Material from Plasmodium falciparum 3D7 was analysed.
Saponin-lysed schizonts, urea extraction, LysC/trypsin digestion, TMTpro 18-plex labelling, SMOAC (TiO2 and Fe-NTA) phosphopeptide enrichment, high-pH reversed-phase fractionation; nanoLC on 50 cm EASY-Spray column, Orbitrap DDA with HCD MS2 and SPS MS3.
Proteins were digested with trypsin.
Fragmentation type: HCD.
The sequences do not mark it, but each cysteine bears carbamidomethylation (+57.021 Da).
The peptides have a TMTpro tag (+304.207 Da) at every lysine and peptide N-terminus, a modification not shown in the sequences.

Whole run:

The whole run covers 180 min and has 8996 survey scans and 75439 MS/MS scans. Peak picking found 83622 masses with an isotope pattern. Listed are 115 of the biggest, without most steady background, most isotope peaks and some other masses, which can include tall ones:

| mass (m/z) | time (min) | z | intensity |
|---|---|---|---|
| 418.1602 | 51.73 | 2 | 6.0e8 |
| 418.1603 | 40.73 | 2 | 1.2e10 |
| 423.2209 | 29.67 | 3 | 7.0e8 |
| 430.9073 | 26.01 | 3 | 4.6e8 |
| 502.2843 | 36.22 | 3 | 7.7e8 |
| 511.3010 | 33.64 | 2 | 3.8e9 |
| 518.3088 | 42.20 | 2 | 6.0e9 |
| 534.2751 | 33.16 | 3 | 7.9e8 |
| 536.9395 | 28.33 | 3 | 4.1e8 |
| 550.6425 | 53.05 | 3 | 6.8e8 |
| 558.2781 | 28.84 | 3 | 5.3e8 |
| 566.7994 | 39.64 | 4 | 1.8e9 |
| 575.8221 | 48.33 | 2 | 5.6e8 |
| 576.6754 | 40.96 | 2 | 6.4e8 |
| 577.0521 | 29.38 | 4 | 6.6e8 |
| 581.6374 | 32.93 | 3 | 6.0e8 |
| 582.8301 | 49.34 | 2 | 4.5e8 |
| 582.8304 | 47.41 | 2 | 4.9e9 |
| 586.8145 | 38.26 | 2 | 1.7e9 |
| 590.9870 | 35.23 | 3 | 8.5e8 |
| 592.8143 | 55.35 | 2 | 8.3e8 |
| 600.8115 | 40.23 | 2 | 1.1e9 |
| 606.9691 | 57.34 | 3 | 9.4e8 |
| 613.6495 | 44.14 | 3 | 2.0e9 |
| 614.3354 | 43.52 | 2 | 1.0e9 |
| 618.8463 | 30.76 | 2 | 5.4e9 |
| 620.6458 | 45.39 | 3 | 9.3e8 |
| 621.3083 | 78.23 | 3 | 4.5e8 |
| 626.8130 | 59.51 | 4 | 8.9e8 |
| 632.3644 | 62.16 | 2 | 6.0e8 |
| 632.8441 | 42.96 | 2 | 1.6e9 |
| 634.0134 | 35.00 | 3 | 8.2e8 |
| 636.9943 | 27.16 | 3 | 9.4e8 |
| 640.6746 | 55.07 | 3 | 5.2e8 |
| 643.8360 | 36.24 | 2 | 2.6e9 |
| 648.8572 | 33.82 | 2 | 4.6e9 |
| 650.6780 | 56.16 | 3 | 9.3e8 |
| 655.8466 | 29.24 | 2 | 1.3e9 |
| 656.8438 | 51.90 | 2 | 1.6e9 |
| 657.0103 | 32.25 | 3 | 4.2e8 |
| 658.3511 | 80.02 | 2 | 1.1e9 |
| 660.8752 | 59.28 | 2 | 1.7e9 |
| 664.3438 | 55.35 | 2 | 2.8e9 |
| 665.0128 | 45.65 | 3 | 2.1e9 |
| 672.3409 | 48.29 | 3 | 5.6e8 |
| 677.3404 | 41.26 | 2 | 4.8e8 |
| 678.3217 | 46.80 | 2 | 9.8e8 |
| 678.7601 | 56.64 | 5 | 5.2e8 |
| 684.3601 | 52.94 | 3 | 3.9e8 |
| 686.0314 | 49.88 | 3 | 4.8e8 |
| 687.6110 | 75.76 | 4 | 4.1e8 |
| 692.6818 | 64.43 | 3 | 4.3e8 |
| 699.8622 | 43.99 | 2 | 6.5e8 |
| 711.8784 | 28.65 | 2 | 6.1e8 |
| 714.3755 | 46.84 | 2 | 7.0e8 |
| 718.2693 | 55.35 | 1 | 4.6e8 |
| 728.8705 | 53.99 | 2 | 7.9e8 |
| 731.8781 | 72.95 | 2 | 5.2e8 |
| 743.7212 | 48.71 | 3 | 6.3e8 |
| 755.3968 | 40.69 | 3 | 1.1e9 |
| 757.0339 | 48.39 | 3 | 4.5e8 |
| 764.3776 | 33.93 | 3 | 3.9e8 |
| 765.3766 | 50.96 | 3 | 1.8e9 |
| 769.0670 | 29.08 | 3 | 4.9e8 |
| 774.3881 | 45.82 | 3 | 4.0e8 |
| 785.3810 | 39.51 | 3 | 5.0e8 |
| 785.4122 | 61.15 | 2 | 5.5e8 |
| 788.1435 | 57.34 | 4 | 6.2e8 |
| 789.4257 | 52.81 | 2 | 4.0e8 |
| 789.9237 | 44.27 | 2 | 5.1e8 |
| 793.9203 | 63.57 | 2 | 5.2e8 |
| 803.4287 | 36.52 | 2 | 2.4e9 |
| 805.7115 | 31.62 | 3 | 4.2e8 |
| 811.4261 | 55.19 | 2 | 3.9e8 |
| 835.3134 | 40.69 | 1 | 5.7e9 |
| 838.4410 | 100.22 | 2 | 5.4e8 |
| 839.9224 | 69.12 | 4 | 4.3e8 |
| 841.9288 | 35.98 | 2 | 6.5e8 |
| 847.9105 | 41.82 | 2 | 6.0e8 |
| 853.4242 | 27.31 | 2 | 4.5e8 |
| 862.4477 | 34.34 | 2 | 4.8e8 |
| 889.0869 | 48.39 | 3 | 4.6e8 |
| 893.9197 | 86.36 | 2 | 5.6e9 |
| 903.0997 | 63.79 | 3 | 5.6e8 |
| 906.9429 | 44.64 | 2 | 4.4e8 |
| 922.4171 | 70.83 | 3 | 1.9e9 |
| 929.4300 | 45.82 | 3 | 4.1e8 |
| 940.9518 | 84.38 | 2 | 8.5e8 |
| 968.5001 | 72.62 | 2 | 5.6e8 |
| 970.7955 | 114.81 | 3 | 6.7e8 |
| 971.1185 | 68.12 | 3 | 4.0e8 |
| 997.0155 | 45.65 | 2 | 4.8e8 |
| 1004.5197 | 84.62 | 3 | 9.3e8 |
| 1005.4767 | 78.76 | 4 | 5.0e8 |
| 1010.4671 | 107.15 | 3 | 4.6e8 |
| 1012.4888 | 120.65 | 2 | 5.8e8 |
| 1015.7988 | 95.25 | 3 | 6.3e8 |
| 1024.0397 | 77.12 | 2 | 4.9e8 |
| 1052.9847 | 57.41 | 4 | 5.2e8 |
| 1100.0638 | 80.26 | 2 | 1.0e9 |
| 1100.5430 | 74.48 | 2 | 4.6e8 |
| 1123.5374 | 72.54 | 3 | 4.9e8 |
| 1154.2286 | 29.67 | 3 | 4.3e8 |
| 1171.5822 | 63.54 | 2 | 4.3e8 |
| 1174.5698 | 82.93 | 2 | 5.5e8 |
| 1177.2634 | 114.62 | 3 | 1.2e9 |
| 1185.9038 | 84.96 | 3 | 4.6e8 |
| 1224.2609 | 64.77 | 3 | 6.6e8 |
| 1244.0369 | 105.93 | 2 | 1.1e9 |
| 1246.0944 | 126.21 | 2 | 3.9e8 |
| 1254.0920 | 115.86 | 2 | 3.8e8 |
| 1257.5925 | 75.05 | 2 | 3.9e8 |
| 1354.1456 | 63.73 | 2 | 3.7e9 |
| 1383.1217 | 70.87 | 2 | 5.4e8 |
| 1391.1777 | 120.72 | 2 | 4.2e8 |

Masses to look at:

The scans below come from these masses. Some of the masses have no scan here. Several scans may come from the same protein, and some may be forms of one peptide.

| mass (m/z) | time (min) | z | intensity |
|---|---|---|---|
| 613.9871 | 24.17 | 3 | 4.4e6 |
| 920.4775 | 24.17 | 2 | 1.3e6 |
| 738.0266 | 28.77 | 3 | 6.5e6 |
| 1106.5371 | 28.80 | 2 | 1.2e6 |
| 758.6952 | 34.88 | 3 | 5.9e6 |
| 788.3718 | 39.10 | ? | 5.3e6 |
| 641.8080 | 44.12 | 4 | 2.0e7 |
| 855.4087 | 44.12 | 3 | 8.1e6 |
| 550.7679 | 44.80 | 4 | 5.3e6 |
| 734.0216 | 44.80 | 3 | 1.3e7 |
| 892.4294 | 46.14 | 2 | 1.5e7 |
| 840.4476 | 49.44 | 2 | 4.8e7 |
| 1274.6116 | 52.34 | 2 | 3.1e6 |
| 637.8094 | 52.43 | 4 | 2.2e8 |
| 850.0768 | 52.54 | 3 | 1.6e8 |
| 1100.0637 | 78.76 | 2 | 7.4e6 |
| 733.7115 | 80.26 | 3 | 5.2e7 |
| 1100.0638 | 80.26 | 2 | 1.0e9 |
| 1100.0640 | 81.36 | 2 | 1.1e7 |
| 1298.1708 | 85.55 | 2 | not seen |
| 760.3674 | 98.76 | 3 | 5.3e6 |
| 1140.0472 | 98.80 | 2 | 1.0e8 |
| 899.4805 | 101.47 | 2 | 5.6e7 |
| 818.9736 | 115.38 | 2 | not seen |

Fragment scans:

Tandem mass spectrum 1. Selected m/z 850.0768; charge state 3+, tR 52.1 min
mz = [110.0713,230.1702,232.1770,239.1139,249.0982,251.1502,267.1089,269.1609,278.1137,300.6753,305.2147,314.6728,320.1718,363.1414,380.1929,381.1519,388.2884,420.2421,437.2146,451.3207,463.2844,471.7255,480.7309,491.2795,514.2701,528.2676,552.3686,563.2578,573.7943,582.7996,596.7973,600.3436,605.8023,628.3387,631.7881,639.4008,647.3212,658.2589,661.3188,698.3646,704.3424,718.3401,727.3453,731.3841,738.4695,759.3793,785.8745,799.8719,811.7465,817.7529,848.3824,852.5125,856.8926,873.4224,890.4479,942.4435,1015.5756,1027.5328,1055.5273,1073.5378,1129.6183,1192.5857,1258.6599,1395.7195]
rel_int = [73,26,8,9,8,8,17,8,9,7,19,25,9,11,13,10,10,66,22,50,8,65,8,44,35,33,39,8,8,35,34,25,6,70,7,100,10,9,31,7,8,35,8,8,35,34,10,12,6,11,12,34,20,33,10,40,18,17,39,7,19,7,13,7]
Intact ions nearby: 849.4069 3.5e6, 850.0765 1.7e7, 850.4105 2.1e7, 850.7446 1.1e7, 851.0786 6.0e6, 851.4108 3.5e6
Peptide call: DAHMNS(ph)LHENYNVSTK (0.99)
From: Uncharacterized protein (PF3D7_1140400, Q8IHW1)
Matched peaks: 639.4008 = y3, 110.0713 = immonium H, 628.3387 = b3, 420.2421 = b1, 471.7255 = b6-H3PO4^2+, 451.3207 = y1, 491.2795 = b2, 942.4435 = b6-H3PO4, 552.3686 = y2, 1055.5273 = b7-H3PO4, 738.4695 = y4, 718.3401 = b10-H3PO4^2+, 596.7973 = b8-H3PO4^2+, 852.5125 = y5, 759.3793 = b4, 528.2676 = b7-H3PO4^2+, 873.4224 = b5, 661.3188 = b9-H3PO4^2+, 600.3436 = a3, 314.6728 = b3^2+, 437.2146 = b5^2+, 856.8926 = b12-H3PO4^2+, 1129.6183 = y7, 305.2147 = cleaved tag, 1015.5756 = y6, 267.1089 = HE internal, 380.1929 = b4^2+, 1258.6599 = y8, 799.8719 = b11-H3PO4^2+, 363.1414 = HEN-H2O internal, 381.1519 = HEN internal, 239.1139 = HE-CO internal, 278.1137 = NY internal, 731.3841 = a4, 249.0982 = HE-H2O internal, 463.2844 = a2, 251.1502 = LH internal, 698.3646 = y9^2+, 1395.7195 = y9, 1192.5857 = b8-H3PO4

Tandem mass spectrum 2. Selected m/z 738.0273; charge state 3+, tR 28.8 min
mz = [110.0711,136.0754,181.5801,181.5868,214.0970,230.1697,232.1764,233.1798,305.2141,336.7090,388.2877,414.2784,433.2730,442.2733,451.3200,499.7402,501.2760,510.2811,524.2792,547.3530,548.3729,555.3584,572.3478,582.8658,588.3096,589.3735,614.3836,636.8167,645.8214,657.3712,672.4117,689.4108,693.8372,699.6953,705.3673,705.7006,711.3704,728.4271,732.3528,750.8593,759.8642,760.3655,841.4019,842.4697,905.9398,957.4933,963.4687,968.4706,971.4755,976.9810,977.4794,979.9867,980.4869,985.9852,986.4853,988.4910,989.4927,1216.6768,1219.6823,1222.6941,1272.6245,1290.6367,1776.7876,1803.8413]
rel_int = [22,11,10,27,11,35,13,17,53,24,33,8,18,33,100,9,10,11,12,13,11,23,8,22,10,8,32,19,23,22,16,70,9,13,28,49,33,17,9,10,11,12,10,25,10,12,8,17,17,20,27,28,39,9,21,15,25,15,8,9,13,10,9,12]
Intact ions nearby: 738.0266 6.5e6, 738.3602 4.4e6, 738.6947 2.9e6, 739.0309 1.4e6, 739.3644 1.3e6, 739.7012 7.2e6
Peptide call: QRT(ph)NNEQDNNYK (0.99)
From: Epoxide hydrolase 2 (PF3D7_1401300, Q8IM75)
Matched peaks: 451.3200 = y1, 305.2141 = cleaved tag, 705.7006 = precursor-H3PO4^3+ iso1, 614.3836 = y2, 705.3673 = precursor-H3PO4^3+, 842.4697 = y4, 336.7090 = b3-H3PO4^2+, 636.8167 = b8-H3PO4^2+, 433.2730 = b1, 728.4271 = y3, 672.4117 = b3-H3PO4, 1272.6245 = b8-H3PO4, 957.4933 = y5, 136.0754 = immonium Y, 750.8593 = b10-H3PO4^2+, 693.8372 = b9-H3PO4^2+, 732.3528 = precursor-NH3^3+, 499.7402 = b5^2+, 572.3478 = b2-NH3, 589.3735 = b2

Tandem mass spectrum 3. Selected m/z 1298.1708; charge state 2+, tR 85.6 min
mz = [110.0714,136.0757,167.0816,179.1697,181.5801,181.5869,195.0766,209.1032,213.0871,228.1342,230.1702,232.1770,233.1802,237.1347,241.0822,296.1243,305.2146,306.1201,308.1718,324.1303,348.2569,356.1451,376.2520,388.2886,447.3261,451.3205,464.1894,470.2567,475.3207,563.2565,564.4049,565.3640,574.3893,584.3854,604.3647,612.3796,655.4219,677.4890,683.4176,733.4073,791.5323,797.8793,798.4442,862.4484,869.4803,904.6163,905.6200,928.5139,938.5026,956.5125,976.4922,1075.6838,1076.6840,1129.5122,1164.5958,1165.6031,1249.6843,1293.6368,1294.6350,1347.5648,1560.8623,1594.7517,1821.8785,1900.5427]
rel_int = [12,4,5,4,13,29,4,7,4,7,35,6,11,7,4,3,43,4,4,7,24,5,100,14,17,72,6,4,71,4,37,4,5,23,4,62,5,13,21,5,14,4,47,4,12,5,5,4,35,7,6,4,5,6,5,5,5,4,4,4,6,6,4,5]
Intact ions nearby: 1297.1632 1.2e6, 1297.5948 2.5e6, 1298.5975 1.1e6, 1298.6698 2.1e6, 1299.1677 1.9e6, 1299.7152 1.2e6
Peptide call: AVHADAS(ph)PEEEGNLNILK (0.99)
From: THO complex subunit 2, putative (PF3D7_1249800, Q8I4T6)
Matched peaks: 376.2520 = b1, 451.3205 = y1, 475.3207 = b2, 612.3796 = b3, 798.4442 = b5, 305.2146 = cleaved tag, 564.4049 = y2, 938.5026 = b7-H3PO4, 348.2569 = a1, 584.3854 = a3, 683.4176 = b4, 447.3261 = a2, 791.5323 = y4, 677.4890 = y3, 110.0714 = immonium H, 869.4803 = b6, 237.1347 = VH internal, 324.1303 = HAD internal, 209.1032 = HA internal, 228.1342 = NL internal, 905.6200 = y5 iso1, 655.4219 = a4, 1165.6031 = b9-H3PO4 iso1, 904.6163 = y5, 1164.5958 = b9-H3PO4, 356.1451 = PEE internal, 308.1718 = VHA internal, 1294.6350 = b10-H3PO4 iso1, 1293.6368 = b10-H3PO4, 1075.6838 = y7

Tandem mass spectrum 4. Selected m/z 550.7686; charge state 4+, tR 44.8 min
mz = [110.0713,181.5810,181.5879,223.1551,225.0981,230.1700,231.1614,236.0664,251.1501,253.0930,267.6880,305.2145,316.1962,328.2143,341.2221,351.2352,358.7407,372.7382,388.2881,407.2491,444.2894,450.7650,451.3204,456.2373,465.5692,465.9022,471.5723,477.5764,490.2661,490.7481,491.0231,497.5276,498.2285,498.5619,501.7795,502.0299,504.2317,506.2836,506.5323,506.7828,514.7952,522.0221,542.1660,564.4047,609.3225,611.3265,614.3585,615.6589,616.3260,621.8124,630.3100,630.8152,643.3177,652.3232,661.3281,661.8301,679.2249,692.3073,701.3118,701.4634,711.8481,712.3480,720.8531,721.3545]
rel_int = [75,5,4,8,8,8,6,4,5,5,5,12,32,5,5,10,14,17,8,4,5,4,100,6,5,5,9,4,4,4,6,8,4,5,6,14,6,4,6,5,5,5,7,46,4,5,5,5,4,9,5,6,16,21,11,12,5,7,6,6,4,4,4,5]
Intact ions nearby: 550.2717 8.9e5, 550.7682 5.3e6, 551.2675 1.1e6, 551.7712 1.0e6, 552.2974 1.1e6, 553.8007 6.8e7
Peptide call: RTS(ph)IS(ph)SQCDHIK (0.70); RT(ph)SIS(ph)SQCDHIK (0.15); RTS(ph)ISS(ph)QCDHIK (0.10)
Too few site-determining ions to place the modification firmly.
From: THO complex subunit 2, putative (PF3D7_1249800, Q8I4T6)
Matched peaks for the leading candidate: 451.3204 = y1, 110.0713 = immonium H, 564.4047 = y2, 316.1962 = b3-H3PO4^2+, 372.7382 = b4-H3PO4^2+, 305.2145 = cleaved tag, 351.2352 = y3^2+, 225.0981 = DH-CO internal, 223.1551 = HI-CO internal, 630.8152 = y8-H3PO4^2+, 456.2373 = b5-H3PO4^2+, 231.1614 = b1^2+, 701.4634 = y3, 701.3118 = b9-H3PO4^2+, 251.1501 = HI internal, 253.0930 = DH internal

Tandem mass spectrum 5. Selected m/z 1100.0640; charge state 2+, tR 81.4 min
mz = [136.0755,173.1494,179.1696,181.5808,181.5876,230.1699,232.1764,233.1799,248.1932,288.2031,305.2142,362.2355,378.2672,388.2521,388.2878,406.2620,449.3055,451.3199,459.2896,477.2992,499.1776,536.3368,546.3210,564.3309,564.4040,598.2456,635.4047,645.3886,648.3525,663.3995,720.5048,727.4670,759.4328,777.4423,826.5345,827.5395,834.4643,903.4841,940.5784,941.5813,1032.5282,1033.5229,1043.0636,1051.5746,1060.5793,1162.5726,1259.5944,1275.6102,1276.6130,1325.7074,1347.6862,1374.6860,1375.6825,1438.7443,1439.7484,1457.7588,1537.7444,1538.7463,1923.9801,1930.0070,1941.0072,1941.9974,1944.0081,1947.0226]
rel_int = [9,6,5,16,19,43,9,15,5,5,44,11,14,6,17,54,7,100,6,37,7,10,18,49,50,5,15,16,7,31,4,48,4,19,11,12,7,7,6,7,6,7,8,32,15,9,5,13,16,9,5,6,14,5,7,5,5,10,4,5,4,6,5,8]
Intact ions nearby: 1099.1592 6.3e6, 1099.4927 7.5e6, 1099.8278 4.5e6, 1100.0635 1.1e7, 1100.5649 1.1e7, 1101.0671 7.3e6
Peptide call: TASVNGS(ph)EENVYLK (0.99)
From: Uncharacterized protein (PF3D7_1140400, Q8IHW1)
Matched peaks: 451.3199 = y1, 406.2620 = b1, 564.4040 = y2, 564.3309 = b3, 727.4670 = y3, 305.2142 = cleaved tag, 477.2992 = b2, 663.3995 = b4, 777.4423 = b5, 546.3210 = b3-H2O, 645.3886 = b4-H2O, 1276.6130 = b10-H3PO4 iso1, 635.4047 = a4, 378.2672 = a1, 1275.6102 = b10-H3PO4, 826.5345 = y4, 536.3368 = a3, 136.0755 = immonium Y, 834.4643 = b6, 1439.7484 = y10-H3PO4 iso1, 449.3055 = a2, 1033.5229 = b8-H3PO4 iso1, 903.4841 = b7-H3PO4, 1032.5282 = b8-H3PO4, 459.2896 = b2-H2O, 940.5784 = y5, 1374.6860 = b11-H3PO4, 1438.7443 = y10-H3PO4, 1537.7444 = b12-H3PO4, 759.4328 = b5-H2O

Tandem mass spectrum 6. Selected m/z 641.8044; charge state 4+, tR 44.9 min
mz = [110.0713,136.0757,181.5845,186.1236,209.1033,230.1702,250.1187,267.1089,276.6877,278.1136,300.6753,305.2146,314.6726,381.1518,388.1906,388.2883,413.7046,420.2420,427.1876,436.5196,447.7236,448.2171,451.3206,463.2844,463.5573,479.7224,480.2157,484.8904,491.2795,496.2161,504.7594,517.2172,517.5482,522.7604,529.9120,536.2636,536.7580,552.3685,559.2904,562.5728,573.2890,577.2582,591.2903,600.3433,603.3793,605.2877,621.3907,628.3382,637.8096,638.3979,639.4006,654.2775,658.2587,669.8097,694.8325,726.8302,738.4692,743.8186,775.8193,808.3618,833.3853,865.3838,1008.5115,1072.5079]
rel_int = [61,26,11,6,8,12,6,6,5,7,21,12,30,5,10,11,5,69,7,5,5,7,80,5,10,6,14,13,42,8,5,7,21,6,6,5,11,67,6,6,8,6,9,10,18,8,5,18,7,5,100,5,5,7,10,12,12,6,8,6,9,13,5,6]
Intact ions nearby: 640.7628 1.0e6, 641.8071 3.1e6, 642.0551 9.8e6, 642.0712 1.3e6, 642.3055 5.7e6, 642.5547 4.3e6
Relative to scan 1, the neutral mass is about 15.98 Da heavier. The peaks in common include scan 1's b1, b2, b3, b3^2+, y1, y2, y3 and y4. Moved by the same mass, divided by the ion's charge: that scan's b4^2+ to 388.1906.
Peptide call: DAHM(ox)NS(ph)LHENYNVSTK (0.90)
From: Uncharacterized protein (PF3D7_1140400, Q8IHW1)
Matched peaks: 639.4006 = y3, 451.3206 = y1, 420.2420 = b1, 552.3685 = y2, 110.0713 = immonium H, 491.2795 = b2, 314.6726 = b3^2+, 136.0757 = immonium Y, 628.3382 = b3, 738.4692 = y4, 305.2146 = cleaved tag, 388.1906 = b4^2+, 600.3433 = a3, 209.1033 = AH internal, 517.2172 = b10^3+, 278.1136 = NY internal, 479.7224 = b6-H3PO4^2+, 267.1089 = HE internal, 250.1187 = NY-CO internal, 463.2844 = a2, 276.6877 = y2^2+, 536.2636 = b7-H3PO4^2+, 621.3907 = y3-H2O, 381.1518 = HEN internal

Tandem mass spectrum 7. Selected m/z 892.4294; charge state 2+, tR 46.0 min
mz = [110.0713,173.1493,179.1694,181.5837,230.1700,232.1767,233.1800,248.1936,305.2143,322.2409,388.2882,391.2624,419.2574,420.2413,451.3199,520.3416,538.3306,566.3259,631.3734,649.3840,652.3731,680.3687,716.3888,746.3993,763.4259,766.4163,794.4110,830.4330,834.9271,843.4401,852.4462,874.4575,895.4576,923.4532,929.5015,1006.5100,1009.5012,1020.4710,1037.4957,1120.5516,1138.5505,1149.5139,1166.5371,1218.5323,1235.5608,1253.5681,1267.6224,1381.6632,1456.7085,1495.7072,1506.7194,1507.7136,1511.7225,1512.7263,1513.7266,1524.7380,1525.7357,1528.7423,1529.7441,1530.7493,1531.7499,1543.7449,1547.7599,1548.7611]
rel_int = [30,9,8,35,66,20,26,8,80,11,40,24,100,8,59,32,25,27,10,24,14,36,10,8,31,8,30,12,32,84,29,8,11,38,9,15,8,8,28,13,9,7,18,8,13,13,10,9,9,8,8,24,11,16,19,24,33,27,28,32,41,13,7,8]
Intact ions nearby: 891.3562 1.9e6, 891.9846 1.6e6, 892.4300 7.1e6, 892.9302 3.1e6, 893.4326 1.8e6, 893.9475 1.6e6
Peptide call: NFNNENES(ph)K (0.99)
From: THO complex subunit 2, putative (PF3D7_1249800, Q8I4T6)
Matched peaks: 419.2574 = b1, 843.4401 = precursor-H3PO4^2+, 305.2143 = cleaved tag, 451.3199 = y1, 923.4532 = b5, 680.3687 = b3, 520.3416 = y2-H3PO4, 763.4259 = y4-H3PO4, 794.4110 = b4, 1037.4957 = b6, 566.3259 = b2, 538.3306 = a2, 649.3840 = y3-H3PO4, 391.2624 = a1, 1166.5371 = b7, 1006.5100 = y6-H3PO4, 652.3731 = a3, 1235.5608 = b8-H3PO4, 1120.5516 = y7-H3PO4, 895.4576 = a5, 1267.6224 = y8-H3PO4, 1138.5505 = a7, 1020.4710 = b6-NH3, 766.4163 = a4, 1218.5323 = y7, 1009.5012 = a6, 1149.5139 = b7-NH3

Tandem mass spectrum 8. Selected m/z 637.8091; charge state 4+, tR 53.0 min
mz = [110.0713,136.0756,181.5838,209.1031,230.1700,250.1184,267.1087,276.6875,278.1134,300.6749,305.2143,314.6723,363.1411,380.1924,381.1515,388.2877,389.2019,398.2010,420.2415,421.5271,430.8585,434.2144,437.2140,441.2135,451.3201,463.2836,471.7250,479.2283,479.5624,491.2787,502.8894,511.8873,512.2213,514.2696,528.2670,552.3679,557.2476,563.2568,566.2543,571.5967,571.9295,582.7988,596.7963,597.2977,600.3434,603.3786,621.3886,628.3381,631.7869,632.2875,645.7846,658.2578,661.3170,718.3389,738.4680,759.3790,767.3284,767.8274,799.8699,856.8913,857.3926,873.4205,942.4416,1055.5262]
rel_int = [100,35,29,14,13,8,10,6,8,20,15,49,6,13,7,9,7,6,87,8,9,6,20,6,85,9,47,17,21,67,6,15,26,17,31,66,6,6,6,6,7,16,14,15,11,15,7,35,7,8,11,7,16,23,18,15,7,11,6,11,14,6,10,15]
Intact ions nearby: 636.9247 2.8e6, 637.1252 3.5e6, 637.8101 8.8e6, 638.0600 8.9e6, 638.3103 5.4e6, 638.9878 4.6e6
The same neutral mass as scan 1, at another charge. Recurring here: that scan's b3^2+, b4, b4^2+, b5, b5^2+, y1, y2 and y4.
Peptide call: DAHMNS(ph)LHENYNVSTK (0.99)
From: Uncharacterized protein (PF3D7_1140400, Q8IHW1)
Matched peaks: 110.0713 = immonium H, 420.2415 = b1, 451.3201 = y1, 491.2787 = b2, 552.3679 = y2, 314.6723 = b3^2+, 471.7250 = b6-H3PO4^2+, 136.0756 = immonium Y, 628.3381 = b3, 528.2670 = b7-H3PO4^2+, 512.2213 = b10^3+ iso1, 718.3389 = b10-H3PO4^2+, 437.2140 = b5^2+, 738.4680 = y4, 661.3170 = b9-H3PO4^2+, 511.8873 = b10^3+, 305.2143 = cleaved tag, 597.2977 = b8-H3PO4^2+ iso1, 1055.5262 = b7-H3PO4, 759.3790 = b4, 596.7963 = b8-H3PO4^2+, 857.3926 = b12-H3PO4^2+ iso1, 209.1031 = AH internal, 380.1924 = b4^2+, 600.3434 = a3, 856.8913 = b12-H3PO4^2+, 645.7846 = b8^2+, 767.8274 = b10^2+ iso1, 942.4416 = b6-H3PO4, 267.1087 = HE internal, 430.8585 = b8^3+, 463.2836 = a2, 250.1184 = NY-CO internal, 278.1134 = NY internal, 767.3284 = b10^2+, 381.1515 = HEN internal, 621.3886 = y3-H2O, 873.4205 = b5, 799.8699 = b11-H3PO4^2+, 363.1411 = HEN-H2O internal, 276.6875 = y2^2+

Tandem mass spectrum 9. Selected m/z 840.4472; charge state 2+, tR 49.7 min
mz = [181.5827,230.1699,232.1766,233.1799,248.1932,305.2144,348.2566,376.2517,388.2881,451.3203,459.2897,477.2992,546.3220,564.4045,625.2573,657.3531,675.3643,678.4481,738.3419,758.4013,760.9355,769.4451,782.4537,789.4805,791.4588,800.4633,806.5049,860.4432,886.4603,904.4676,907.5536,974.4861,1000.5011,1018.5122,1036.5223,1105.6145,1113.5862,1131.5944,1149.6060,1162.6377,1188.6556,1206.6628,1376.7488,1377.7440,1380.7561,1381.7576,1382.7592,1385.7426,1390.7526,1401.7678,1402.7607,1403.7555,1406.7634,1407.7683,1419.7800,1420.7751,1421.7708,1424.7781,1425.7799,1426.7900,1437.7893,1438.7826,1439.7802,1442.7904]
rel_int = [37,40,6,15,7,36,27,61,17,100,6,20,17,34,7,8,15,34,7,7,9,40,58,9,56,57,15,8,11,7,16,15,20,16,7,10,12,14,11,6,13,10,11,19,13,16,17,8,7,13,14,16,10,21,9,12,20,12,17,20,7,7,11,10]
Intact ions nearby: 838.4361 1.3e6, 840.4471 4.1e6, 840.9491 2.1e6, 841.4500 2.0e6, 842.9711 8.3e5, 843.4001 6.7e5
Peptide call: ATS(ph)ETQNIK (0.98)
From: Uncharacterized protein (PF3D7_1140400, Q8IHW1)
Matched peaks: 451.3203 = y1, 376.2517 = b1, 791.4588 = precursor-H3PO4^2+, 305.2144 = cleaved tag, 678.4481 = y3, 564.4045 = y2, 348.2566 = a1, 477.2992 = b2, 546.3220 = b3-H3PO4, 907.5536 = y5, 1018.5122 = b7-H3PO4, 675.3643 = b4-H3PO4, 806.5049 = y4, 1131.5944 = b8-H3PO4, 1105.6145 = y7-H3PO4, 1206.6628 = y8-H3PO4, 789.4805 = y4-NH3, 904.4676 = b6-H3PO4, 459.2897 = b2-H2O

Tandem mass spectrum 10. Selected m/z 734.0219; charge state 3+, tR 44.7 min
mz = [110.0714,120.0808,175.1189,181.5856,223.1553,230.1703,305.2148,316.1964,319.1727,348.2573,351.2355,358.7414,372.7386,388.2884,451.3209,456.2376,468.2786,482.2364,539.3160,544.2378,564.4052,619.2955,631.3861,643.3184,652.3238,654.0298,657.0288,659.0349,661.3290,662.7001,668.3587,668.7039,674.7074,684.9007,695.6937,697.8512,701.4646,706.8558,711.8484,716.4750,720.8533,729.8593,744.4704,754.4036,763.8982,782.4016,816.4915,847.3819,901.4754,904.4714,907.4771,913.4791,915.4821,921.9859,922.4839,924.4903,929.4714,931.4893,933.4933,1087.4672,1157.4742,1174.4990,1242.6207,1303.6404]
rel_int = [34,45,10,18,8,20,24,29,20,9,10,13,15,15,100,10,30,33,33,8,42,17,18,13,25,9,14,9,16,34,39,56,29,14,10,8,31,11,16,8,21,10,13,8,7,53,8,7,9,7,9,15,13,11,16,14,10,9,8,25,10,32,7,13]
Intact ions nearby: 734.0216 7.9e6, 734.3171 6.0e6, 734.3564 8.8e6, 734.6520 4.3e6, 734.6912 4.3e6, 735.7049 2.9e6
Peptide call: RTS(ph)IS(ph)SQCDHIK (0.55); RTS(ph)ISS(ph)QCDHIK (0.20); RT(ph)SIS(ph)SQCDHIK (0.15); RT(ph)SISS(ph)QCDHIK (0.05)
Too few site-determining ions to place the modification firmly.
From: THO complex subunit 2, putative (PF3D7_1249800, Q8I4T6)
Matched peaks for the leading candidate: 451.3209 = y1, 564.4052 = y2, 110.0714 = immonium H, 701.4646 = y3, 316.1964 = b3-H3PO4^2+, 305.2148 = cleaved tag, 631.3861 = b3-H3PO4, 372.7386 = b4-H3PO4^2+, 744.4704 = b4-H3PO4, 456.2376 = b5-H3PO4^2+, 351.2355 = y3^2+, 816.4915 = y4

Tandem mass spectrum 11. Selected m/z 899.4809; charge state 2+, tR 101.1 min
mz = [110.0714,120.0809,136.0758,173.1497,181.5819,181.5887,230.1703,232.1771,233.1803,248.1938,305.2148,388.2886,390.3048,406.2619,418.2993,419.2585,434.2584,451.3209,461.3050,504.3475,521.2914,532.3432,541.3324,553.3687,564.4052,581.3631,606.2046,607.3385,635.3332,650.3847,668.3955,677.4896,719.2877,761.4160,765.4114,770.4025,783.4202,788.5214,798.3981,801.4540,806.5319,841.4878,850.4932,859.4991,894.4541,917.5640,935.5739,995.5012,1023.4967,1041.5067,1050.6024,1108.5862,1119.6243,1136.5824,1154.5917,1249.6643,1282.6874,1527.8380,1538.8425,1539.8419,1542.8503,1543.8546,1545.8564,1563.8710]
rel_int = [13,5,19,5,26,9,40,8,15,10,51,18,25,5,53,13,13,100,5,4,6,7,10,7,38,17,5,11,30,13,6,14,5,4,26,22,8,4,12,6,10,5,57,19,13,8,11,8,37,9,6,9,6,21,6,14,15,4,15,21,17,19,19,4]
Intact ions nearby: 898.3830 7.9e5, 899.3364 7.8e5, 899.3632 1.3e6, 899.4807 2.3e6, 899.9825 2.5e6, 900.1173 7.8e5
Peptide call: LYS(ph)DEEIIK (0.99)
From: THO complex subunit 2, putative (PF3D7_1249800, Q8I4T6)
Matched peaks: 451.3209 = y1, 850.4932 = precursor-H3PO4^2+, 418.2993 = b1, 305.2148 = cleaved tag, 564.4052 = y2, 1023.4967 = b6-H3PO4, 765.4114 = b4-H3PO4, 390.3048 = a1, 1136.5824 = b7-H3PO4, 136.0758 = immonium Y, 581.3631 = b2, 1282.6874 = y8-H3PO4, 1249.6643 = b8-H3PO4, 677.4896 = y3, 894.4541 = b5-H3PO4, 650.3847 = b3-H3PO4, 935.5739 = y5, 806.5319 = y4, 917.5640 = y5-H2O, 553.3687 = a2, 1050.6024 = y6, 1119.6243 = y7-H3PO4, 788.5214 = y4-H2O

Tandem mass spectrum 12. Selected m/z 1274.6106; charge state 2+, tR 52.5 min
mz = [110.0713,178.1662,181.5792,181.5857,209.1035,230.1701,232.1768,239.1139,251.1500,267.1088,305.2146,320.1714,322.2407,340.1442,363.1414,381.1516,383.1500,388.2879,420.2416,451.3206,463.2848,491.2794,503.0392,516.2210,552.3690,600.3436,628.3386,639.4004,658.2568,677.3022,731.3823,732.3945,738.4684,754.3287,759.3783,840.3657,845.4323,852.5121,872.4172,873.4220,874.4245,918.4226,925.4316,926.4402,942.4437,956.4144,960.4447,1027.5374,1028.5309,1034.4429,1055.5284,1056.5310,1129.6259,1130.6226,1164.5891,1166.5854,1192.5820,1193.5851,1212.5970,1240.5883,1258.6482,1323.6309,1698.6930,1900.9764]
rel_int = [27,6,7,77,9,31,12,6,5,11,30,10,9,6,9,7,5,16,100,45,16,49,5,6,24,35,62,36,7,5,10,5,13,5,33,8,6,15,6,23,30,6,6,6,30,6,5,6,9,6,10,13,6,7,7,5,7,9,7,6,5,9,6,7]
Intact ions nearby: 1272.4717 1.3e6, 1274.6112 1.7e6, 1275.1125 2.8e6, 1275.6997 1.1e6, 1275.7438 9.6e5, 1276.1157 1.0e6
The same neutral mass as scan 8, at another charge and at about the same time. The peaks in common include scan 8's b1, b2, b3, b4, b5, y1, y2 and y4.
Peptide call: DAHMNS(ph)LHENYNVSTK (0.99)
From: Uncharacterized protein (PF3D7_1140400, Q8IHW1)
Matched peaks: 420.2416 = b1, 628.3386 = b3, 491.2794 = b2, 451.3206 = y1, 639.4004 = y3, 600.3436 = a3, 759.3783 = b4, 305.2146 = cleaved tag, 942.4437 = b6-H3PO4, 110.0713 = immonium H, 552.3690 = y2, 873.4220 = b5, 463.2848 = a2, 852.5121 = y5, 738.4684 = y4, 1056.5310 = b7-H3PO4 iso1, 267.1088 = HE internal, 1055.5284 = b7-H3PO4, 731.3823 = a4, 1193.5851 = b8-H3PO4 iso1, 363.1414 = HEN-H2O internal, 209.1035 = AH internal, 1130.6226 = y7 iso1, 1192.5820 = b8-H3PO4, 381.1516 = HEN internal, 845.4323 = a5, 1129.6259 = y7, 340.1442 = AHM internal, 239.1139 = HE-CO internal, 251.1500 = LH internal, 383.1500 = HMN internal

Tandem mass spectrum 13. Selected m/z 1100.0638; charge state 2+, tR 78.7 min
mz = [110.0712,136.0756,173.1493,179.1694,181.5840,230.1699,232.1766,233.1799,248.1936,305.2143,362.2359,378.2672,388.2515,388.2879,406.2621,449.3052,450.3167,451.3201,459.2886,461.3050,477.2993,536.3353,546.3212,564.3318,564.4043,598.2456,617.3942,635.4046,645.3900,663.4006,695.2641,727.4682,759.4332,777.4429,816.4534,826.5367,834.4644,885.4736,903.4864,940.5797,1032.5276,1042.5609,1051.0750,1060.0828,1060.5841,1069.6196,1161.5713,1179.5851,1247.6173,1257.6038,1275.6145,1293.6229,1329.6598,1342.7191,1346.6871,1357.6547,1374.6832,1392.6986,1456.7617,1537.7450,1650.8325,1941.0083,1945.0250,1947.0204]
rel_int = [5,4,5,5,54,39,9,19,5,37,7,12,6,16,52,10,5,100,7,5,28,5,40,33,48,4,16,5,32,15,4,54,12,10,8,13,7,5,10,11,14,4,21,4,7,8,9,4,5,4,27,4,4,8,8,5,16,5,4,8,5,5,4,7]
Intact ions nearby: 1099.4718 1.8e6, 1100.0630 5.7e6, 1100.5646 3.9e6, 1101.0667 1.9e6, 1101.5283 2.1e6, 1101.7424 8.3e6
The same precursor as scan 5, but 3 min earlier. Shared peaks include scan 5's b4, b5, b6, y1, y2, y3, y4 and y5.
Peptide call: TASVNGS(ph)EENVYLK (0.95)
From: Uncharacterized protein (PF3D7_1140400, Q8IHW1)
Matched peaks: 451.3201 = y1, 727.4682 = y3, 406.2621 = b1, 564.4043 = y2, 546.3212 = b3-H2O, 305.2143 = cleaved tag, 564.3318 = b3, 645.3900 = b4-H2O, 477.2993 = b2, 1275.6145 = b10-H3PO4, 1051.0750 = precursor-H3PO4^2+, 1374.6832 = b11-H3PO4, 663.4006 = b4, 1032.5276 = b8-H3PO4, 826.5367 = y4, 759.4332 = b5-H2O, 378.2672 = a1, 940.5797 = y5, 903.4864 = b7-H3PO4, 777.4429 = b5, 449.3052 = a2, 1161.5713 = b9-H3PO4, 816.4534 = b6-H2O, 1537.7450 = b12-H3PO4, 1069.6196 = y6, 834.4644 = b6, 459.2886 = b2-H2O, 536.3353 = a3, 1650.8325 = b13-H3PO4, 635.4046 = a4, 136.0756 = immonium Y

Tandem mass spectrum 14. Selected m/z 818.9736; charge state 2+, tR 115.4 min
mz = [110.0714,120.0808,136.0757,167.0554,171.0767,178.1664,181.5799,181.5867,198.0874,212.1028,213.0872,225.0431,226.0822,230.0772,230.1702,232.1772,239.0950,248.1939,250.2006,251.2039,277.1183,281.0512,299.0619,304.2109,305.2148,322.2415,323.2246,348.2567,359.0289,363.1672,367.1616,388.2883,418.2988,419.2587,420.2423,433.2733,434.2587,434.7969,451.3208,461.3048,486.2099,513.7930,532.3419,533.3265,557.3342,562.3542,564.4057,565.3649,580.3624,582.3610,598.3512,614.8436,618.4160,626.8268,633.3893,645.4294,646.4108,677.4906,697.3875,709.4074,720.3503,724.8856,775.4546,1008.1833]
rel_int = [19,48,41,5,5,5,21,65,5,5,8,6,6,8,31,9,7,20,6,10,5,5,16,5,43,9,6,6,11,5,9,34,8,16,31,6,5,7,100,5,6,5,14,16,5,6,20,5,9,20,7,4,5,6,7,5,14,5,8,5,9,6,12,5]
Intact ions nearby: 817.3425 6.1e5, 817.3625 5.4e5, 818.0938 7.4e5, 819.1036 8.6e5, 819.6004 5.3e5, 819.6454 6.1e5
Peptide call: no peptide assigned

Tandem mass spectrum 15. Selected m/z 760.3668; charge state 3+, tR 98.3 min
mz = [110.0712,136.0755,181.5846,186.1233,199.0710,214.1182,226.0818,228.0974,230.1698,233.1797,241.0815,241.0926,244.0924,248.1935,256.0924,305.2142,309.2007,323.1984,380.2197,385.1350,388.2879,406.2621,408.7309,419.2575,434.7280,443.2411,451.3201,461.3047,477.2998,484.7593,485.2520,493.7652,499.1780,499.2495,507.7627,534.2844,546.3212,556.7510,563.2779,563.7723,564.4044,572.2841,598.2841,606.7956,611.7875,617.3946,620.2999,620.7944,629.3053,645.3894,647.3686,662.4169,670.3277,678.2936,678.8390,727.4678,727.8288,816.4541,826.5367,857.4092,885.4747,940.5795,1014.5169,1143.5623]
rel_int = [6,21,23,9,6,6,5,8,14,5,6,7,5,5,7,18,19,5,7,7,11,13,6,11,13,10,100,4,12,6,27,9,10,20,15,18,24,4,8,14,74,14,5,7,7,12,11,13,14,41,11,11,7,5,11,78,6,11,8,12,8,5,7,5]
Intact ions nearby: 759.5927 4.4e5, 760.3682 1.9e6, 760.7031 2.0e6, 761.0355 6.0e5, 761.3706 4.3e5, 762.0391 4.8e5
Compared with scan 5, the neutral mass is about 79.97 Da heavier. The peaks in common include that scan's b1, b2, y1, y2, y3, y4 and y5. Shifted by that mass: scan 5's b5 to 857.4092.
Peptide call: TAS(ph)VNGS(ph)EENVYLK (0.99)
From: Uncharacterized protein (PF3D7_1140400, Q8IHW1)
Matched peaks: 451.3201 = y1, 727.4678 = y3, 564.4044 = y2, 645.3894 = b4-H3PO4, 546.3212 = b3-H3PO4, 136.0755 = immonium Y, 305.2142 = cleaved tag, 406.2621 = b1, 477.2998 = b2, 857.4092 = b5, 816.4541 = b6-H3PO4, 186.1233 = VN-CO internal, 826.5367 = y4, 214.1182 = VN internal, 940.5795 = y5, 226.0818 = EN-H2O internal, 244.0924 = EN internal

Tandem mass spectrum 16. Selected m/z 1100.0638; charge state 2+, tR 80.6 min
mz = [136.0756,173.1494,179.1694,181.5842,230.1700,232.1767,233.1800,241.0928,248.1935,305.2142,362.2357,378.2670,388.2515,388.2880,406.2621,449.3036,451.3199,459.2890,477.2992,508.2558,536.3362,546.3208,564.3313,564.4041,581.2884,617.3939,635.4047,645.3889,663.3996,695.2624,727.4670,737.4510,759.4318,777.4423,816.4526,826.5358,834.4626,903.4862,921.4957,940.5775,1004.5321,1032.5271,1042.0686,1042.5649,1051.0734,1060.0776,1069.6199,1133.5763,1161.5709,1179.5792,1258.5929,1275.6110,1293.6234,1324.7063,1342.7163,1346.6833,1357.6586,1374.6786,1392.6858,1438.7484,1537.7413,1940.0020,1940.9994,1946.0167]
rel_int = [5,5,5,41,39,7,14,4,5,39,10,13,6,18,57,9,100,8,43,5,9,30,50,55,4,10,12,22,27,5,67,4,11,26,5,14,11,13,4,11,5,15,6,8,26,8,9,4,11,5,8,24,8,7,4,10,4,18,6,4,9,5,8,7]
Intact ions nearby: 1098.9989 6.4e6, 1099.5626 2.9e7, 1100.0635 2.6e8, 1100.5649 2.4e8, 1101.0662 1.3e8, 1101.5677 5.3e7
Same precursor as scan 13, but 2 min later. Recurring here: scan 13's b5, b6, y1, y2, y3, y4, y5 and y6.
Peptide call: TASVNGS(ph)EENVYLK (0.99)
From: Uncharacterized protein (PF3D7_1140400, Q8IHW1)
Matched peaks: 451.3199 = y1, 727.4670 = y3, 406.2621 = b1, 564.4041 = y2, 564.3313 = b3, 477.2992 = b2, 305.2142 = cleaved tag, 546.3208 = b3-H2O, 663.3996 = b4, 1051.0734 = precursor-H3PO4^2+, 777.4423 = b5, 1275.6110 = b10-H3PO4, 645.3889 = b4-H2O, 1374.6786 = b11-H3PO4, 1032.5271 = b8-H3PO4, 826.5358 = y4, 378.2670 = a1, 903.4862 = b7-H3PO4, 635.4047 = a4, 940.5775 = y5, 759.4318 = b5-H2O, 834.4626 = b6, 1161.5709 = b9-H3PO4, 536.3362 = a3, 1537.7413 = b12-H3PO4, 449.3036 = a2, 1069.6199 = y6, 459.2890 = b2-H2O, 1324.7063 = y9-H3PO4, 136.0756 = immonium Y, 816.4526 = b6-H2O, 1438.7484 = y10-H3PO4

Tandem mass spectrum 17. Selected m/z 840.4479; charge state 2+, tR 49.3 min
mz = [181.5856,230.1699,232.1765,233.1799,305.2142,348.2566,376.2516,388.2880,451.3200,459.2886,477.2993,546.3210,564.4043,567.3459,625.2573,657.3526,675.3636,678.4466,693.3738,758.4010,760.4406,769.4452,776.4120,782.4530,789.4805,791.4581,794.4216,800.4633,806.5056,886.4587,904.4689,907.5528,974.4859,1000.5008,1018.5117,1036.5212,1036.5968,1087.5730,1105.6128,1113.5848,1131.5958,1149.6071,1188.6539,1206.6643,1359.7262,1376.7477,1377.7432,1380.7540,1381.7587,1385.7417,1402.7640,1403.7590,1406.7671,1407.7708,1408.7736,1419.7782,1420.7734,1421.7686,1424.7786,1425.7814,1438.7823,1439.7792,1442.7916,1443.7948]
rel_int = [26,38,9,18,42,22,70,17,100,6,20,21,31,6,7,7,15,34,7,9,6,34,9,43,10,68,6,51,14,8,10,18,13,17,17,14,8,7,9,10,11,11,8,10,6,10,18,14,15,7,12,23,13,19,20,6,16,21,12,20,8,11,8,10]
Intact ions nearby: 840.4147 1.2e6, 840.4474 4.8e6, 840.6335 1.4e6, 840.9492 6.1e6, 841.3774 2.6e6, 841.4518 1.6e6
Same precursor as scan 9 and at about the same time. Recurring here: that scan's b1, b2, y1, y2, y3, y4 and y5.
Peptide call: ATS(ph)ETQNIK (0.98)
From: Uncharacterized protein (PF3D7_1140400, Q8IHW1)
Matched peaks: 451.3200 = y1, 376.2516 = b1, 791.4581 = precursor-H3PO4^2+, 305.2142 = cleaved tag, 678.4466 = y3, 564.4043 = y2, 348.2566 = a1, 546.3210 = b3-H3PO4, 477.2993 = b2, 907.5528 = y5, 1018.5117 = b7-H3PO4, 675.3636 = b4-H3PO4, 806.5056 = y4, 1131.5958 = b8-H3PO4, 1206.6643 = y8-H3PO4, 789.4805 = y4-NH3, 904.4689 = b6-H3PO4, 1105.6128 = y7-H3PO4, 776.4120 = b5-H3PO4, 1036.5968 = y6, 459.2886 = b2-H2O

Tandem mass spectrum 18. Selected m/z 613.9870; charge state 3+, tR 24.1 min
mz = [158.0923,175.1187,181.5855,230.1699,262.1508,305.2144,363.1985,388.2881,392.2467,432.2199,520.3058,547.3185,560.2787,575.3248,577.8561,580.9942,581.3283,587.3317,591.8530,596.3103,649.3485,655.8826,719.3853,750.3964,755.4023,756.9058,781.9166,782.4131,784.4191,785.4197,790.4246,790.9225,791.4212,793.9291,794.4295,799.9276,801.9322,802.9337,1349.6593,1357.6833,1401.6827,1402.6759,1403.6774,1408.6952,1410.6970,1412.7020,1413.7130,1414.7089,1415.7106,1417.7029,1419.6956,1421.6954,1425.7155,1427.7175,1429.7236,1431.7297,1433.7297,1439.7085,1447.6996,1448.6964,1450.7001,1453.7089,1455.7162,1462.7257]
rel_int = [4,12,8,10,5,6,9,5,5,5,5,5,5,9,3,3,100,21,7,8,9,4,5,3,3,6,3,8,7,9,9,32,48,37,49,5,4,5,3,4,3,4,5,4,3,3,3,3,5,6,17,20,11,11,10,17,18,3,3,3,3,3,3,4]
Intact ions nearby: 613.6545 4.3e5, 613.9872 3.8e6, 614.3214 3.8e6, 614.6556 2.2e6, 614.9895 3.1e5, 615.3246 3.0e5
Peptide call: SQETKQS(ph)TSR (0.95)
From: THO complex subunit 2, putative (PF3D7_1249800, Q8I4T6)
Matched peaks: 581.3283 = precursor-H3PO4^3+, 175.1187 = y1, 363.1985 = y3, 649.3485 = b3, 596.3103 = y7^2+, 591.8530 = b5^2+, 305.2144 = cleaved tag, 560.2787 = y5-H3PO4, 520.3058 = b2, 392.2467 = b1, 432.2199 = y4-H3PO4, 547.3185 = y7-H3PO4^2+, 262.1508 = y2, 655.8826 = b6^2+, 158.0923 = y1-NH3, 750.3964 = b4, 1448.6964 = y9

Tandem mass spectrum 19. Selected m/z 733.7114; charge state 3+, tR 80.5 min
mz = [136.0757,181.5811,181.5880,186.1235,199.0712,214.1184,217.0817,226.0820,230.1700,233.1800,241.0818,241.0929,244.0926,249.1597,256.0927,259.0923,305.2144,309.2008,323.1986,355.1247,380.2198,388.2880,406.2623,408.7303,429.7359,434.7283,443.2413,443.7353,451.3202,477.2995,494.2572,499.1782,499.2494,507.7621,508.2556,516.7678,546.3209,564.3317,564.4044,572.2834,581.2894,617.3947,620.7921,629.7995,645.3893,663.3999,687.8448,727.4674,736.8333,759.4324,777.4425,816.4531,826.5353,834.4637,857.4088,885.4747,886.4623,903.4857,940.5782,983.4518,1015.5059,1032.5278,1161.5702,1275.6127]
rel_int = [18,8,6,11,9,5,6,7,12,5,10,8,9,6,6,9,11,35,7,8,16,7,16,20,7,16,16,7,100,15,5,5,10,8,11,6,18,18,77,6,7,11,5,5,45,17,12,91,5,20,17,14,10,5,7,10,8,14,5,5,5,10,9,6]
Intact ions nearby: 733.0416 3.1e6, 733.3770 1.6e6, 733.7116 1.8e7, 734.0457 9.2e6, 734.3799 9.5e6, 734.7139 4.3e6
The same neutral mass as scan 13, at another charge, but 2 min later. Shared peaks include that scan's b4, b5, b6, y1, y2, y3, y4 and y5.
Peptide call: TASVNGS(ph)EENVYLK (0.50); TAS(ph)VNGSEENVYLK (0.45)
Too few site-determining ions to place the modification firmly.
From: Uncharacterized protein (PF3D7_1140400, Q8IHW1)
Matched peaks for the leading candidate: 451.3202 = y1, 727.4674 = y3, 564.4044 = y2, 645.3893 = b4-H2O, 759.4324 = b5-H2O, 564.3317 = b3, 136.0757 = immonium Y, 546.3209 = b3-H2O, 663.3999 = b4, 777.4425 = b5, 406.2623 = b1, 477.2995 = b2, 903.4857 = b7-H3PO4, 816.4531 = b6-H2O, 186.1235 = VN-CO internal, 305.2144 = cleaved tag, 241.0818 = EE-H2O internal, 1032.5278 = b8-H3PO4, 826.5353 = y4, 1161.5702 = b9-H3PO4, 244.0926 = EN internal, 259.0923 = EE internal, 226.0820 = EN-H2O internal, 1275.6127 = b10-H3PO4, 983.4518 = b7-H2O, 834.4637 = b6, 940.5782 = y5, 214.1184 = VN internal

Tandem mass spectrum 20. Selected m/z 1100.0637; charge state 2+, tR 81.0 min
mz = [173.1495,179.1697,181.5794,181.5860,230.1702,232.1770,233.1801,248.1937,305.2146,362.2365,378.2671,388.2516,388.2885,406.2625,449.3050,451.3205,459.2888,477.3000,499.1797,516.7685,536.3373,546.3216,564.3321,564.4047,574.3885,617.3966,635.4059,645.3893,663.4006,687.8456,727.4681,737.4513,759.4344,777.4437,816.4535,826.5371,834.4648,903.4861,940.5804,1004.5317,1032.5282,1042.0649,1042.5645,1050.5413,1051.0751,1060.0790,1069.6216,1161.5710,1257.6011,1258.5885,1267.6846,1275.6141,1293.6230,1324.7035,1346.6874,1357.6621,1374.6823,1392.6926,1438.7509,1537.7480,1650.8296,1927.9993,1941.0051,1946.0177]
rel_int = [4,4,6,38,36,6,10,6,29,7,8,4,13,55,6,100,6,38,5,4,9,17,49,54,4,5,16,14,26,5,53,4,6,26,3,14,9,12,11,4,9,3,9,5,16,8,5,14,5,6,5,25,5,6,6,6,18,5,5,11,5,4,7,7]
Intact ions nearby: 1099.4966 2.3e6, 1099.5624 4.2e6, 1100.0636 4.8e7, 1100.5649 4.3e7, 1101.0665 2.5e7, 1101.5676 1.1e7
The same precursor as scan 13, but 2 min later. Recurring here: scan 13's b5, b6, y1, y2, y3, y4, y5 and y6.
Peptide call: TASVNGS(ph)EENVYLK (0.99)
From: Uncharacterized protein (PF3D7_1140400, Q8IHW1)
Matched peaks: 451.3205 = y1, 406.2625 = b1, 564.4047 = y2, 727.4681 = y3, 564.3321 = b3, 477.3000 = b2, 305.2146 = cleaved tag, 663.4006 = b4, 777.4437 = b5, 1275.6141 = b10-H3PO4, 1374.6823 = b11-H3PO4, 546.3216 = b3-H2O, 635.4059 = a4, 1051.0751 = precursor-H3PO4^2+, 645.3893 = b4-H2O, 1161.5710 = b9-H3PO4, 826.5371 = y4, 903.4861 = b7-H3PO4, 1537.7480 = b12-H3PO4, 940.5804 = y5, 834.4648 = b6, 1032.5282 = b8-H3PO4, 536.3373 = a3, 378.2671 = a1, 1324.7035 = y9-H3PO4, 449.3050 = a2, 459.2888 = b2-H2O, 759.4344 = b5-H2O, 1069.6216 = y6, 1650.8296 = b13-H3PO4, 1267.6846 = y8-H3PO4, 1438.7509 = y10-H3PO4, 816.4535 = b6-H2O

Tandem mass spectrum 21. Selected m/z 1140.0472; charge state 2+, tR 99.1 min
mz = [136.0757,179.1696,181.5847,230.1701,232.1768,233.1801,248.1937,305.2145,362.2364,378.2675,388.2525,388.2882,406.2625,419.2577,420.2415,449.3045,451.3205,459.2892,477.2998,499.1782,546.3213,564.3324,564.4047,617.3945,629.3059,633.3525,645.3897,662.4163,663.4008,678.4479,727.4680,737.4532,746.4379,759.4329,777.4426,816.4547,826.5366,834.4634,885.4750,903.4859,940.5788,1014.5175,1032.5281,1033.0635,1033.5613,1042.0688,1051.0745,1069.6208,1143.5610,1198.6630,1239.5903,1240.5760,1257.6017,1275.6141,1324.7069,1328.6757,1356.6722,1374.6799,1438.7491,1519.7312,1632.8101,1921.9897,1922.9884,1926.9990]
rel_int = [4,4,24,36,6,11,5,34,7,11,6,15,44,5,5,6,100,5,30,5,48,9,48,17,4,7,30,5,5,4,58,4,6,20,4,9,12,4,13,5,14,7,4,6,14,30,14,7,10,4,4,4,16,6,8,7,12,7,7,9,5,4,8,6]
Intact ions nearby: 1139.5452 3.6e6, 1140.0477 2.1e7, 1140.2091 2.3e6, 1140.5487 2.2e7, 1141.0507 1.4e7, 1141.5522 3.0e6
Same neutral mass as scan 15, in a different charge state. The peaks in common include that scan's b1, b2, y1, y2, y3, y4 and y5.
Peptide call: TAS(ph)VNGS(ph)EENVYLK (0.99)
From: Uncharacterized protein (PF3D7_1140400, Q8IHW1)
Matched peaks: 451.3205 = y1, 727.4680 = y3, 564.4047 = y2, 546.3213 = b3-H3PO4, 406.2625 = b1, 305.2145 = cleaved tag, 477.2998 = b2, 645.3897 = b4-H3PO4, 759.4329 = b5-H3PO4, 940.5788 = y5, 826.5366 = y4, 378.2675 = a1, 816.4547 = b6-H3PO4, 1324.7069 = y9-H3PO4, 1438.7491 = y10-H3PO4, 1069.6208 = y6, 449.3045 = a2, 459.2892 = b2-H2O, 1198.6630 = y7, 136.0757 = immonium Y

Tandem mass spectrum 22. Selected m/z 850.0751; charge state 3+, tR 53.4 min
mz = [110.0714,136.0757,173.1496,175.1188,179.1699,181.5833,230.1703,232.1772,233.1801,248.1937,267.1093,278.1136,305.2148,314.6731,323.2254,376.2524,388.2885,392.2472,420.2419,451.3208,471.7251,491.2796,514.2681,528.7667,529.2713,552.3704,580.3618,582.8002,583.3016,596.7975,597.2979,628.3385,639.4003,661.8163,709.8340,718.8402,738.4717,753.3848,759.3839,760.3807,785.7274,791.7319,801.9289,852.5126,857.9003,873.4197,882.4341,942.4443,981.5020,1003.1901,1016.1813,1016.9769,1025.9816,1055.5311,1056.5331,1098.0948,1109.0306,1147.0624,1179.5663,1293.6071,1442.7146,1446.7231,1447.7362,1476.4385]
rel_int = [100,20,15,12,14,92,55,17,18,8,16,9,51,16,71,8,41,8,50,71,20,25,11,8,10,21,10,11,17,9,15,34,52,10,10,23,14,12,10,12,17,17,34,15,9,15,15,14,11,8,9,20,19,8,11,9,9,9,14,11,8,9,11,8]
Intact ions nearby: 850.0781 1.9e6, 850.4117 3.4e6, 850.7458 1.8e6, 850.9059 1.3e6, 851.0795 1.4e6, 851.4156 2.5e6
Same neutral mass as scan 12, at another charge. Shared peaks include that scan's b3, b4, b5, y1, y2, y3, y4 and y5.
Peptide call: DAHMNS(ph)LHENYNVSTK (0.99)
From: Uncharacterized protein (PF3D7_1140400, Q8IHW1)
Matched peaks: 110.0714 = immonium H, 451.3208 = y1, 639.4003 = y3, 305.2148 = cleaved tag, 420.2419 = b1, 628.3385 = b3, 491.2796 = b2, 552.3704 = y2, 136.0757 = immonium Y, 471.7251 = b6-H3PO4^2+, 314.6731 = b3^2+, 852.5126 = y5, 873.4197 = b5, 942.4443 = b6-H3PO4, 738.4717 = y4, 759.3839 = b4, 596.7975 = b8-H3PO4^2+, 1055.5311 = b7-H3PO4, 392.2472 = a1

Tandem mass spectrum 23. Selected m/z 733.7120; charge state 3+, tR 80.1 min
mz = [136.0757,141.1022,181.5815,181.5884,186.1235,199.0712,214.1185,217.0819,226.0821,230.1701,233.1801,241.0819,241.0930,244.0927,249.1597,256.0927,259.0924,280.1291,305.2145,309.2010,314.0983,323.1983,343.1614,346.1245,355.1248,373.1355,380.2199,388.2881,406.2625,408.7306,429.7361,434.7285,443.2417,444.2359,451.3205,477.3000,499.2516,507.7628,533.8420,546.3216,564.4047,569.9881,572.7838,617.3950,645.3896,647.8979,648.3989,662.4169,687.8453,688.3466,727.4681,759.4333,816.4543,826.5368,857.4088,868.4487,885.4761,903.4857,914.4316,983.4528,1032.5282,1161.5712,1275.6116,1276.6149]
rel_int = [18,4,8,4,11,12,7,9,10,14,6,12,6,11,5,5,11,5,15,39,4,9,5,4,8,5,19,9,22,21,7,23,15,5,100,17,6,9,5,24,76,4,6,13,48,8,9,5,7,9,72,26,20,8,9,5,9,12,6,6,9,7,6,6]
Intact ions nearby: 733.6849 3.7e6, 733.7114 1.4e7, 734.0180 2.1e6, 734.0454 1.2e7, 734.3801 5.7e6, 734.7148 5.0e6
The same neutral mass as scan 5, in a different charge state. A modification may sit on another residue here, which would move the fragments between the two sites. Recurring here: scan 5's b1, b2, y1, y2, y3 and y4.
Peptide call: TAS(ph)VNGSEENVYLK (0.99)
From: Uncharacterized protein (PF3D7_1140400, Q8IHW1)
Matched peaks: 451.3205 = y1, 564.4047 = y2, 727.4681 = y3, 645.3896 = b4-H3PO4, 759.4333 = b5-H3PO4, 546.3216 = b3-H3PO4, 406.2625 = b1, 816.4543 = b6-H3PO4, 136.0757 = immonium Y, 477.3000 = b2, 305.2145 = cleaved tag, 241.0819 = EE-H2O internal, 199.0712 = SE-H2O internal, 903.4857 = b7-H3PO4, 259.0924 = EE internal, 186.1235 = VN-CO internal, 244.0927 = EN internal, 226.0821 = EN-H2O internal, 217.0819 = SE internal, 1032.5282 = b8-H3PO4, 857.4088 = b5, 355.1248 = EEN-H2O internal, 826.5368 = y4, 1161.5712 = b9-H3PO4, 214.1185 = VN internal, 983.4528 = b7-H2O, 914.4316 = b6, 1276.6149 = b10-H3PO4 iso1, 1275.6116 = b10-H3PO4, 373.1355 = EEN internal, 343.1614 = ENV internal, 346.1245 = SEE internal

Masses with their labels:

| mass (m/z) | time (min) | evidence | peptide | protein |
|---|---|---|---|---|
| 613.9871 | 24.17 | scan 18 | SQETKQS(ph)TSR | THO complex subunit 2, putative (Q8I4T6) |
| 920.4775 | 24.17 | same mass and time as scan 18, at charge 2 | SQETKQS(ph)TSR | THO complex subunit 2, putative (Q8I4T6) |
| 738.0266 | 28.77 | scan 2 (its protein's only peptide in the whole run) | QRT(ph)NNEQDNNYK | Epoxide hydrolase 2 (Q8IM75) (rests on one peptide) |
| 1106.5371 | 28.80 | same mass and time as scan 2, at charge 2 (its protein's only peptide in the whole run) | QRT(ph)NNEQDNNYK | Epoxide hydrolase 2 (Q8IM75) (rests on one peptide) |
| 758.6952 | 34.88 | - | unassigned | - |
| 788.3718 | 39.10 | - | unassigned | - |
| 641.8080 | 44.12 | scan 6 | DAHM(ox)NS(ph)LHENYNVSTK | Uncharacterized protein (Q8IHW1) |
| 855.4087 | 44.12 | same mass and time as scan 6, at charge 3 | DAHM(ox)NS(ph)LHENYNVSTK | Uncharacterized protein (Q8IHW1) |
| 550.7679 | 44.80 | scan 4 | RTS(ph)IS(ph)SQCDHIK (site uncertain) | THO complex subunit 2, putative (Q8I4T6) |
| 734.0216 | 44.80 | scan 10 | RTS(ph)IS(ph)SQCDHIK (site uncertain) | THO complex subunit 2, putative (Q8I4T6) |
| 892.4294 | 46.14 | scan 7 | NFNNENES(ph)K | THO complex subunit 2, putative (Q8I4T6) |
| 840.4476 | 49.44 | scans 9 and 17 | ATS(ph)ETQNIK | Uncharacterized protein (Q8IHW1) |
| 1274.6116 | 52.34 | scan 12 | DAHMNS(ph)LHENYNVSTK | Uncharacterized protein (Q8IHW1) |
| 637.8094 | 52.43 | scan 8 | DAHMNS(ph)LHENYNVSTK | Uncharacterized protein (Q8IHW1) |
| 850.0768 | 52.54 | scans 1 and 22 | DAHMNS(ph)LHENYNVSTK | Uncharacterized protein (Q8IHW1) |
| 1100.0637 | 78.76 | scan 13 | TASVNGS(ph)EENVYLK | Uncharacterized protein (Q8IHW1) |
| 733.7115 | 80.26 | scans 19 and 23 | TAS(ph)VNGSEENVYLK | Uncharacterized protein (Q8IHW1) |
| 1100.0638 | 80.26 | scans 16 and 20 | TASVNGS(ph)EENVYLK | Uncharacterized protein (Q8IHW1) |
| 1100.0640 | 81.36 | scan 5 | TASVNGS(ph)EENVYLK | Uncharacterized protein (Q8IHW1) |
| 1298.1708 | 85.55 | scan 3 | AVHADAS(ph)PEEEGNLNILK | THO complex subunit 2, putative (Q8I4T6) |
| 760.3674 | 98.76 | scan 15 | TAS(ph)VNGS(ph)EENVYLK | Uncharacterized protein (Q8IHW1) |
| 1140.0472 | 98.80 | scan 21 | TAS(ph)VNGS(ph)EENVYLK | Uncharacterized protein (Q8IHW1) |
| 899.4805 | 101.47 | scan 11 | LYS(ph)DEEIIK | THO complex subunit 2, putative (Q8I4T6) |
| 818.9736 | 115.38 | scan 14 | unassigned | - |

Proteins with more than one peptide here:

- Scans 1, 5, 6, 8, 9, 12, 13, 15, 16, 17, 19, 20, 21, 22 and 23: 3 peptides of Uncharacterized protein (PF3D7_1140400, Q8IHW1). These scans cover residues 2-40 of its 167 residues.
- Scans 3, 4, 7, 10, 11 and 18: 5 peptides of THO complex subunit 2, putative (PF3D7_1249800, Q8I4T6). These scans cover residues 1203-1211, 1377-1385, 1860-1871, 2328-2345 and 2731-2740 of its 2932 residues.